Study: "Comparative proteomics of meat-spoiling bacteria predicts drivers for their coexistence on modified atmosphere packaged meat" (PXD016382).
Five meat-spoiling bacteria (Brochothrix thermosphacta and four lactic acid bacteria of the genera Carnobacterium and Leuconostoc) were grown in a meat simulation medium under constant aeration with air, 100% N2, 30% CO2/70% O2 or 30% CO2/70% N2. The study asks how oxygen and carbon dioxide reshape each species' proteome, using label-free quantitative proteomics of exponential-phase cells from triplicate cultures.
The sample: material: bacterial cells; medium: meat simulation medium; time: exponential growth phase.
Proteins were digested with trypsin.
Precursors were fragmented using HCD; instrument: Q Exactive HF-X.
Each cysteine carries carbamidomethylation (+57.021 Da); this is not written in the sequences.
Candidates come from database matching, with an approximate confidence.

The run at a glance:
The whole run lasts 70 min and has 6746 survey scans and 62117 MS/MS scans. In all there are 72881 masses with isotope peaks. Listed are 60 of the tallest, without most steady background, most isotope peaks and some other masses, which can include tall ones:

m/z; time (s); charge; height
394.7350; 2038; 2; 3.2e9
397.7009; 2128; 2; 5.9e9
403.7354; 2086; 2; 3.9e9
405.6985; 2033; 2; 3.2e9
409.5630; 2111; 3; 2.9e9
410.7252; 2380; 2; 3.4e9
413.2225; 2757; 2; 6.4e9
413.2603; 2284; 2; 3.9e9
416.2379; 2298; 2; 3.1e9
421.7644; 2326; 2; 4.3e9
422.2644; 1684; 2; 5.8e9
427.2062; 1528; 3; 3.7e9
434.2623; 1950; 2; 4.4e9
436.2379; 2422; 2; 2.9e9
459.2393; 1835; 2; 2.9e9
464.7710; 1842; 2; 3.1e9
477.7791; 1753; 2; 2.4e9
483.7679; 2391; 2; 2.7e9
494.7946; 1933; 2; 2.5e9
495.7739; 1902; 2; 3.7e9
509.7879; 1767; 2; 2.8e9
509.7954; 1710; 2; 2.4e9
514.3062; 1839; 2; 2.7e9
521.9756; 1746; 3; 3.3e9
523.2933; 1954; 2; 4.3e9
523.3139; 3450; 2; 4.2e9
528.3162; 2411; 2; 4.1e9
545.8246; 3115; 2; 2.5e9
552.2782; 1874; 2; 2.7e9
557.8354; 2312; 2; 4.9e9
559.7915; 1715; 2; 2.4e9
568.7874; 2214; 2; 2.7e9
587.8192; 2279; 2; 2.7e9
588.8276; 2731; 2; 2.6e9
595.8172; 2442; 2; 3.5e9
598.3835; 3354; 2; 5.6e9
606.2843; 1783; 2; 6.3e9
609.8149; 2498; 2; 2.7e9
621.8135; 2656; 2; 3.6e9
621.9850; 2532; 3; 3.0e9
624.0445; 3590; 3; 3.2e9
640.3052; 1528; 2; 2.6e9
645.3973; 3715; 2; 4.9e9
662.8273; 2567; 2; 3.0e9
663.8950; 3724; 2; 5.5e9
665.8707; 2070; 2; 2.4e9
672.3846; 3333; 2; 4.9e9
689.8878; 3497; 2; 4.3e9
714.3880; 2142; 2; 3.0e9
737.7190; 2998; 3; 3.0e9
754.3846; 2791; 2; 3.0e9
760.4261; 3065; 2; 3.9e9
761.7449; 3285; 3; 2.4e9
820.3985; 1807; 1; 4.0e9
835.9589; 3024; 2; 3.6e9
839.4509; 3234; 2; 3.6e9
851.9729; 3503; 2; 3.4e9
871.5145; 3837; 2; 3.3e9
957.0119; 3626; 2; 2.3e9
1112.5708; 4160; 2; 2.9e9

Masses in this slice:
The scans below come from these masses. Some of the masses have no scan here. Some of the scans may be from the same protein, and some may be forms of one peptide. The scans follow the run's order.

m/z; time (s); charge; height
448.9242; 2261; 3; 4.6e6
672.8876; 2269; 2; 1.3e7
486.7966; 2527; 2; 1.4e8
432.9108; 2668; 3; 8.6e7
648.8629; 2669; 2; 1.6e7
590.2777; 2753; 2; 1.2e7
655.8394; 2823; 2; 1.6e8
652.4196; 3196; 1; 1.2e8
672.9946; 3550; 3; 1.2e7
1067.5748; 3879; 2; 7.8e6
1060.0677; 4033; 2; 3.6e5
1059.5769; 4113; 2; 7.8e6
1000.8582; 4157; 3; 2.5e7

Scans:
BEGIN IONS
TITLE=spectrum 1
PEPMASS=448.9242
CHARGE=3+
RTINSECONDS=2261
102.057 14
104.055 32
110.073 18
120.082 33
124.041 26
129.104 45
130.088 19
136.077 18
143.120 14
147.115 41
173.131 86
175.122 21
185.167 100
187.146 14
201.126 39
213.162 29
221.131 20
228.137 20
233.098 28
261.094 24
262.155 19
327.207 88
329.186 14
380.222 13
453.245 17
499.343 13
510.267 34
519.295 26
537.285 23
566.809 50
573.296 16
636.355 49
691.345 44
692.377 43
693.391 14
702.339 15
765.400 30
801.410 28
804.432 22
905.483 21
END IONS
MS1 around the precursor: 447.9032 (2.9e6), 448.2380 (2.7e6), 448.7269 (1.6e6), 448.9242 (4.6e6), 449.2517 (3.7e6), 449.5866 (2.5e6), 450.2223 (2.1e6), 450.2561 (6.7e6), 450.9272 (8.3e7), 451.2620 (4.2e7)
Candidate peptides:
1. LVINTLGDKESR (fairly high)
Interpreted peaks: 102.057 imm(E), 175.122 y1, 185.167 a2, 213.162 b2, 262.155 y2, 327.207 int. VIN, 329.186 int. INT, 453.245 y8++, 510.267 y9++, 519.295 y4, 566.809 y10++, 691.345 y6, 804.432 y7, 905.483 y8

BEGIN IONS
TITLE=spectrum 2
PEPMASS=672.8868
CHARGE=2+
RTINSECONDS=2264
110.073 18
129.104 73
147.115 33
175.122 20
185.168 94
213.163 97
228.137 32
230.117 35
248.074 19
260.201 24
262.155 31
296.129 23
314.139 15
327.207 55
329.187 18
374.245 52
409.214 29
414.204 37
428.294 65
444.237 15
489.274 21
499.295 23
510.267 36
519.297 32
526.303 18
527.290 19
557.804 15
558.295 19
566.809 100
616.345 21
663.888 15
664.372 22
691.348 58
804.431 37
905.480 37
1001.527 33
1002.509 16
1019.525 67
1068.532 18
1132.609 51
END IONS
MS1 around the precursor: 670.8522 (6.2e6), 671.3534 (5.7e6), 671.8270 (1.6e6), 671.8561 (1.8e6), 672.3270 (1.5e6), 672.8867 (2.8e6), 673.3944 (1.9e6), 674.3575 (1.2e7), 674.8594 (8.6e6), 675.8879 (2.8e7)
The same neutral mass as scan 1, in a different charge state and at about the same time. The peaks in common include scan 1's y1, y2, y4, y6, y7, y8, y9++ and y10++.
Candidate peptides:
1. LVINTLGDKESR (high)
Interpreted peaks: 175.122 y1, 185.168 a2, 213.163 b2, 228.137 int. IN, 262.155 y2, 327.207 int. VIN, 329.187 int. INT, 444.237 y8-H2O++, 510.267 y9++, 519.297 y4, 557.804 y10-H2O++, 558.295 y10-NH3++, 566.809 y10++, 616.345 y11++, 663.888 precursor-H2O++, 664.372 precursor-NH3++, 691.348 y6, 804.431 y7, 905.480 y8, 1019.525 y9, 1132.609 y10

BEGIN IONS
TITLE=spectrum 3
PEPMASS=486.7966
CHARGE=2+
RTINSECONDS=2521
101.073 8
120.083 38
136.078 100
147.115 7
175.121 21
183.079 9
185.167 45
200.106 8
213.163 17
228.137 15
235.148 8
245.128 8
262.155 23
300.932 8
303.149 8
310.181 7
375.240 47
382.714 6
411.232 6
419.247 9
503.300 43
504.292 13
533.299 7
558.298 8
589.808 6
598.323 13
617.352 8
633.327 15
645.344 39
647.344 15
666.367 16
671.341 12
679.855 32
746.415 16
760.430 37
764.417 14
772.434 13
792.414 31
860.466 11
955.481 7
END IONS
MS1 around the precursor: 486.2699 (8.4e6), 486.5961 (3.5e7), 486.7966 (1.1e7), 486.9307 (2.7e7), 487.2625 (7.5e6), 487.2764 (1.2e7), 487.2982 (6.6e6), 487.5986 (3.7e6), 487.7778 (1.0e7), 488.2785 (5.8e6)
Relative to scan 2, the neutral mass is about 372.18 Da lighter. Shared peaks include that scan's b2. Moved by the same mass: scan 2's y4 to 147.115 (y1 here), y8 to 533.299 (y5 here), y9 to 647.344 (y6 here), y10 to 760.430 (y7 here).
Candidate peptides:
1. LVINTLGDK (high)
Interpreted peaks: 147.115 y1, 185.167 a2, 213.163 b2, 533.299 y5, 647.344 y6, 760.430 y7
Likely co-fragmented peptide: VYRPEFYQISR/3 at m/z 486.60, with 175.121 y1, 262.155 y2, 375.240 y3, 419.247 b3, 503.300 y4, 645.344 b5, 666.367 y5, 792.414 b6, 955.481 b7

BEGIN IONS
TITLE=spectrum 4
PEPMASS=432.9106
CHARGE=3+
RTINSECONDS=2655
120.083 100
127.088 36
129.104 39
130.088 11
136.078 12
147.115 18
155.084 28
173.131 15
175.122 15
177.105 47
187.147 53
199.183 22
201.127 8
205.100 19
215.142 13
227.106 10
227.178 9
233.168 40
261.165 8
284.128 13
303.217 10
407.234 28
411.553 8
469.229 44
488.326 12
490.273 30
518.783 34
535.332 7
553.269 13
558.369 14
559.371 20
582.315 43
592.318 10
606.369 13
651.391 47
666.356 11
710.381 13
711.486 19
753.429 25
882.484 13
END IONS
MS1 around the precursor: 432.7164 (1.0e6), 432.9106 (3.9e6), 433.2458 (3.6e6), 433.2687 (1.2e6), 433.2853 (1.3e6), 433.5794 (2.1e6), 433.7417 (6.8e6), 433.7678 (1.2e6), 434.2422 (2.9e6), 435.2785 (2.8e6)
Candidate peptides:
1. LFGPEFAKPYK (high)
Interpreted peaks: 120.083 imm(F), 129.104 y1-H2O, 130.088 y1-NH3, 136.078 imm(Y), 147.115 y1, 233.168 a2, 261.165 b2, 284.128 int. GPE, 407.234 y3, 490.273 y8++, 518.783 y9++, 535.332 y4, 592.318 y10++, 606.369 y5, 882.484 y7

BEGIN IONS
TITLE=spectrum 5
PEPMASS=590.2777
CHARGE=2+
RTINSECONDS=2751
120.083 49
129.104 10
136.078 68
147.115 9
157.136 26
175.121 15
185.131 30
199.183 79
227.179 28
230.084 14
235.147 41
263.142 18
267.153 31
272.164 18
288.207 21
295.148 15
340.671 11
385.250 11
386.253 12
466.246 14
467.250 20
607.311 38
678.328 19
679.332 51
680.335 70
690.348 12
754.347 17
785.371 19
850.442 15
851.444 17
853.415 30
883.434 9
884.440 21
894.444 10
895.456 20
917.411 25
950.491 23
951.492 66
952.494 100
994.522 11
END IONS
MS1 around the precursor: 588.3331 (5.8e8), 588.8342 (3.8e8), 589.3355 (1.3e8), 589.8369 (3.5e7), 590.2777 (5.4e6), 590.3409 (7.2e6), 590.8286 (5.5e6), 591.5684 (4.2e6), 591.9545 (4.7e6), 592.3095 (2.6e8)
Candidate peptides:
1. VYYM(ox)GPMFR (high)
Interpreted peaks: 120.083 imm(F), 136.078 imm(Y), 175.121 y1, 235.147 a2, 263.142 b2, 607.311 y5, 690.348 y6-CH4SO, 754.347 y6, 853.415 y7-CH4SO, 917.411 y7

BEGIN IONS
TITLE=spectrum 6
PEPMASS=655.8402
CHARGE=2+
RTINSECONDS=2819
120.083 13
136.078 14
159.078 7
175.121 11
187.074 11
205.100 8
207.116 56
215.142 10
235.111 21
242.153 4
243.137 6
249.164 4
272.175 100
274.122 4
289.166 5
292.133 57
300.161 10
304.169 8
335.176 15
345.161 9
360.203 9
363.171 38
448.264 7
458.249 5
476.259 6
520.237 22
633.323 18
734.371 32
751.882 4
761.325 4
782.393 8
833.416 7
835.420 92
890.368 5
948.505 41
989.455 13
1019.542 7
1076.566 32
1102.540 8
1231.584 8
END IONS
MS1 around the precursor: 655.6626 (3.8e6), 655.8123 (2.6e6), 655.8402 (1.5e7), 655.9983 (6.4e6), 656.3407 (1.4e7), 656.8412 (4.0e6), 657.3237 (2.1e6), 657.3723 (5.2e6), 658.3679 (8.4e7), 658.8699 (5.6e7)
Candidate peptides:
1. SFGAITTLCAGGR (high)
Interpreted peaks: 120.083 imm(F), 175.121 y1, 205.100 int. FG, 207.116 a2, 215.142 int. IT, 235.111 b2, 242.153 int. GAI, 274.122 b3-H2O, 289.166 y3, 292.133 b3, 335.176 a4, 345.161 b4-H2O, 360.203 y4, 363.171 b4, 448.264 a5, 458.249 b5-H2O, 476.259 b5, 520.237 y5, 633.323 y6, 734.371 y7, 835.420 y8, 948.505 y9, 1019.542 y10, 1076.566 y11

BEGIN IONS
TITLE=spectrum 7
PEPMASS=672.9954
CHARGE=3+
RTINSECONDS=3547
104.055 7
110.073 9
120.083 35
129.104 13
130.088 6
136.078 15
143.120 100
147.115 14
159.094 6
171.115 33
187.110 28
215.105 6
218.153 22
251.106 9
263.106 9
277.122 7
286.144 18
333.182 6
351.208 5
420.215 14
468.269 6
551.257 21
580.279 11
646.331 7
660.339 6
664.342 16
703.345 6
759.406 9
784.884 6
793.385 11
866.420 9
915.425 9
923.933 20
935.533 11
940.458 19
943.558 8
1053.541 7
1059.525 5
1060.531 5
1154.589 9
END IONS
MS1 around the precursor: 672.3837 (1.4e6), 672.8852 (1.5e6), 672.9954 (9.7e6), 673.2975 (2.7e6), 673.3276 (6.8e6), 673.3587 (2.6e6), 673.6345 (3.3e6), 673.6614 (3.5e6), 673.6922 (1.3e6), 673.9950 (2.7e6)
Candidate peptides:
1. GLDYYNHTIFEIMSDAK (high)
Interpreted peaks: 104.055 imm(M), 110.073 imm(H), 120.083 imm(F), 129.104 y1-H2O, 130.088 y1-NH3, 136.078 imm(Y), 143.120 a2, 147.115 y1, 171.115 b2, 218.153 y2, 277.122 int. FE, 286.144 b3, 333.182 y3, 420.215 y4, 551.257 y5, 646.331 y11++, 664.342 y6, 703.345 y12++, 784.884 y13++, 793.385 y7, 866.420 y14++, 915.425 y15-NH3++, 923.933 y15++, 940.458 y8, 1053.541 y9, 1154.589 y10

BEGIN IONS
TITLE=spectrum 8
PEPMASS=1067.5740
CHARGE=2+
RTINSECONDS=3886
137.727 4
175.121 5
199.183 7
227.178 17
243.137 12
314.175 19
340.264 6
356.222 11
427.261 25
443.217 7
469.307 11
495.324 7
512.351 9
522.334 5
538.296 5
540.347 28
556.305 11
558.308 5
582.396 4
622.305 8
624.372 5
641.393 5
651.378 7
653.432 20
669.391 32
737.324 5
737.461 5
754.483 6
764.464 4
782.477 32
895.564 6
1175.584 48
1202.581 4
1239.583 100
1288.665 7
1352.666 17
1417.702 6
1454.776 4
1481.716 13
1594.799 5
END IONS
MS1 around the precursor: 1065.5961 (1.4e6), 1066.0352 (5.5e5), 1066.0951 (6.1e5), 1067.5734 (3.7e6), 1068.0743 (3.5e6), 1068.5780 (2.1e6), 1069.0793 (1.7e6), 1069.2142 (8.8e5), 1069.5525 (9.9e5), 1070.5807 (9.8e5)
Candidate peptides:
1. LLLEALEIPYEIDSNM(ox)VR (high)
Interpreted peaks: 175.121 y1, 199.183 a2, 227.178 b2, 243.137 int. LE, 314.175 int. LEA, 340.264 b3, 356.222 int. LLE, 427.261 int. LLEA, 443.217 int. EALE, 469.307 b4, 512.351 a5, 522.334 b5-H2O, 540.347 b5, 558.308 y5-CH4SO, 622.305 y5, 653.432 b6, 754.483 a7, 764.464 b7-H2O, 782.477 b7, 895.564 b8, 1175.584 y10-CH4SO, 1239.583 y10, 1288.665 y11-CH4SO, 1352.666 y11, 1481.716 y12, 1594.799 y13

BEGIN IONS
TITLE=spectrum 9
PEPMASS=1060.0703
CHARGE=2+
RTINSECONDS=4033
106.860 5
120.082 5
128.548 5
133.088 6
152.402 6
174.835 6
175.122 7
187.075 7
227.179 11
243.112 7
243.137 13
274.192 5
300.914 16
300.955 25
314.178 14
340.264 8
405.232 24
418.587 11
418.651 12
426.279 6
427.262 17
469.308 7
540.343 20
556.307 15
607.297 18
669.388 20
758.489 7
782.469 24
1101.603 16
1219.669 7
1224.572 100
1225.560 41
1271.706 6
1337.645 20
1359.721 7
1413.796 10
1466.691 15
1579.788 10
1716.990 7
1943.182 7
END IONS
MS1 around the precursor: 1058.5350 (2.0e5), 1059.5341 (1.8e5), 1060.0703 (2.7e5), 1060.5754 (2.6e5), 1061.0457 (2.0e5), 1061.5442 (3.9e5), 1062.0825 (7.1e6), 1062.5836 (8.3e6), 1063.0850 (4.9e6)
Against scan 8, this peptide measures about 15.01 Da lighter. Recurring here: scan 8's b2, b3, b4, b5, b7 and y1. Moved by the same mass: that scan's y5 to 607.297, y10 to 1224.572, y11 to 1337.645, y12 to 1466.691, y13 to 1579.788.
Candidate peptides:
1. LLLEALEIPYEIDSN(deam)MVR (high)
Interpreted peaks: 175.122 y1, 227.179 b2, 243.137 int. LE, 274.192 y2, 314.178 int. LEA, 340.264 b3, 405.232 y3, 427.262 int. LLEA, 469.308 b4, 540.343 b5, 607.297 y5, 782.469 b7, 1224.572 y10, 1337.645 y11, 1466.691 y12, 1579.788 y13

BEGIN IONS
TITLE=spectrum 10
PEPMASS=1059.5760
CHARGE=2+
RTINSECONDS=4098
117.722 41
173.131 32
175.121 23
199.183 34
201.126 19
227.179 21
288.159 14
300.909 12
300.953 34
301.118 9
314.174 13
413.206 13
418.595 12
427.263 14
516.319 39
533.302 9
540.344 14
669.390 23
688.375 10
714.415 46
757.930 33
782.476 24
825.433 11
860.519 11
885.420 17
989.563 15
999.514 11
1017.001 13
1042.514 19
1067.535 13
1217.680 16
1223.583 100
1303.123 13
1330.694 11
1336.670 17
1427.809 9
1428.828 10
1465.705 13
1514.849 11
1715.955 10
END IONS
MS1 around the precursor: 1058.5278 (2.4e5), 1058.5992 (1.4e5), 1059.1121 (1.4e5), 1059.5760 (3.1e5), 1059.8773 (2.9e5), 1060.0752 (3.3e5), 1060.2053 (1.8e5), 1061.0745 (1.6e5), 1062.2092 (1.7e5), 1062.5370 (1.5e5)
Compared with scan 9, this peptide measures about 0.99 Da lighter. Recurring here: scan 9's b2, b5, b7 and y1. Moved by the same mass: that scan's y10 to 1223.583, y11 to 1336.670, y12 to 1465.705.
Candidate peptides:
1. LLLEALEIPYEIDSNMVR (fairly high)
Interpreted peaks: 175.121 y1, 199.183 a2, 227.179 b2, 314.174 int. LEA, 427.263 int. LLEA, 540.344 b5, 782.476 b7, 825.433 y14++, 1223.583 y10, 1336.670 y11, 1465.705 y12

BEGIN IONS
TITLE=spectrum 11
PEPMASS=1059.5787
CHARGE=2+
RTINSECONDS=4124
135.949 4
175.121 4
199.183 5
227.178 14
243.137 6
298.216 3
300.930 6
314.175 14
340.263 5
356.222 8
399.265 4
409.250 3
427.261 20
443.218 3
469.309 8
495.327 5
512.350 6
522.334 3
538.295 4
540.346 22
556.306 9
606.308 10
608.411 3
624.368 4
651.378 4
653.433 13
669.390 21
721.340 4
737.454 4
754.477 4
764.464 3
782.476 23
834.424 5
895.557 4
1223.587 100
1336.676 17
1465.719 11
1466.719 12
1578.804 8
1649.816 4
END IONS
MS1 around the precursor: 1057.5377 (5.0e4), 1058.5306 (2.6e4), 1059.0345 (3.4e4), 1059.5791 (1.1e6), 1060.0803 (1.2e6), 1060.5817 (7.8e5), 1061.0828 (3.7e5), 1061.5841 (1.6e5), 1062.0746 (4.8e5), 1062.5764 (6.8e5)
Same precursor as scan 10 and at about the same time. The peaks in common include that scan's b2, b5, b7, y1, y10, y11 and y12.
Candidate peptides:
1. LLLEALEIPYEIDSNMVR (high)
Interpreted peaks: 175.121 y1, 199.183 a2, 227.178 b2, 243.137 int. LE, 314.175 int. LEA, 340.263 b3, 356.222 int. LLE, 427.261 int. LLEA, 443.218 int. EALE, 469.309 b4, 512.350 a5, 522.334 b5-H2O, 540.346 b5, 606.308 y5, 653.433 b6, 721.340 y6, 754.477 a7, 764.464 b7-H2O, 782.476 b7, 834.424 y7, 895.557 b8, 1223.587 y10, 1336.676 y11, 1465.719 y12, 1466.719 y12 13C, 1578.804 y13

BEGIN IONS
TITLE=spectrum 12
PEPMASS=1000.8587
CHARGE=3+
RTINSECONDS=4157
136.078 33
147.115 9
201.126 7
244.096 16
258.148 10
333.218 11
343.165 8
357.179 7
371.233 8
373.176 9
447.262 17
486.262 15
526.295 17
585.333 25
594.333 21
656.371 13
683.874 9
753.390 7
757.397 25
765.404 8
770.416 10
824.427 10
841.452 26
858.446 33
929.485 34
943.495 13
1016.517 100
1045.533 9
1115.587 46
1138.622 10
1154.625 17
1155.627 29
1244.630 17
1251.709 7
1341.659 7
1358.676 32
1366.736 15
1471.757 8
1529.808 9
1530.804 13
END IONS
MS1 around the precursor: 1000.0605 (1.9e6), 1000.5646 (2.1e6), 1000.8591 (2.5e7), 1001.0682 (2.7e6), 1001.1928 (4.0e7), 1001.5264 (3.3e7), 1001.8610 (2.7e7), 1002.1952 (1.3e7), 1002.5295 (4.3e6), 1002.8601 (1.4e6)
Candidate peptides:
1. DKEIVANAPSILDYLNEVSATYFNSVK (high)
Interpreted peaks: 136.078 imm(Y), 147.115 y1, 201.126 int. SI, 244.096 int. NE, 258.148 int. KE, 333.218 y3, 343.165 int. NEV, 357.179 int. LNE, 371.233 int. KEI, 373.176 b3, 447.262 y4, 486.262 b4, 526.295 int. PSILD, 585.333 b5, 594.333 y5, 656.371 b6, 683.874 b13++, 753.390 b7-NH3, 757.397 y6, 765.404 b14++, 770.416 b7, 824.427 b8-NH3, 841.452 b8, 858.446 y7, 929.485 y8, 943.495 b17++, 1016.517 y9, 1115.587 y10, 1138.622 b11, 1244.630 y11, 1251.709 b12, 1341.659 y12-NH3, 1358.676 y12, 1366.736 b13, 1471.757 y13, 1529.808 b14, 1530.804 b14 13C

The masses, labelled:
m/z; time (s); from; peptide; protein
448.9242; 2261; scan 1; LVINTLGDKESR; hisS
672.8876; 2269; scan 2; LVINTLGDKESR; hisS
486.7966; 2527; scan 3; LVINTLGDK; hisS
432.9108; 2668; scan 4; LFGPEFAKPYK; hisS
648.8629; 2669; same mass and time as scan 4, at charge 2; LFGPEFAKPYK; hisS
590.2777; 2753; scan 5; VYYM(ox)GPMFR; hisS
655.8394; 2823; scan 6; SFGAITTLCAGGR; hisS
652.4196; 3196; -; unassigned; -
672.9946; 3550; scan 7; GLDYYNHTIFEIMSDAK; hisS
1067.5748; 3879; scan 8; LLLEALEIPYEIDSNM(ox)VR; hisS
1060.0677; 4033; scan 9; LLLEALEIPYEIDSN(deam)MVR; hisS
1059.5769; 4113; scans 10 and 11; LLLEALEIPYEIDSNMVR; hisS
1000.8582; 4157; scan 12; DKEIVANAPSILDYLNEVSATYFNSVK; hisS

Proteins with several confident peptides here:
- Scans 1, 2, 3, 4, 5, 6, 7, 8, 9, 10, 11 and 12: 8 peptides of Histidine--tRNA ligase (hisS, A0AAW8RCM8). These scans cover residues 95-114, 163-174 and 215-289 of its 440 residues.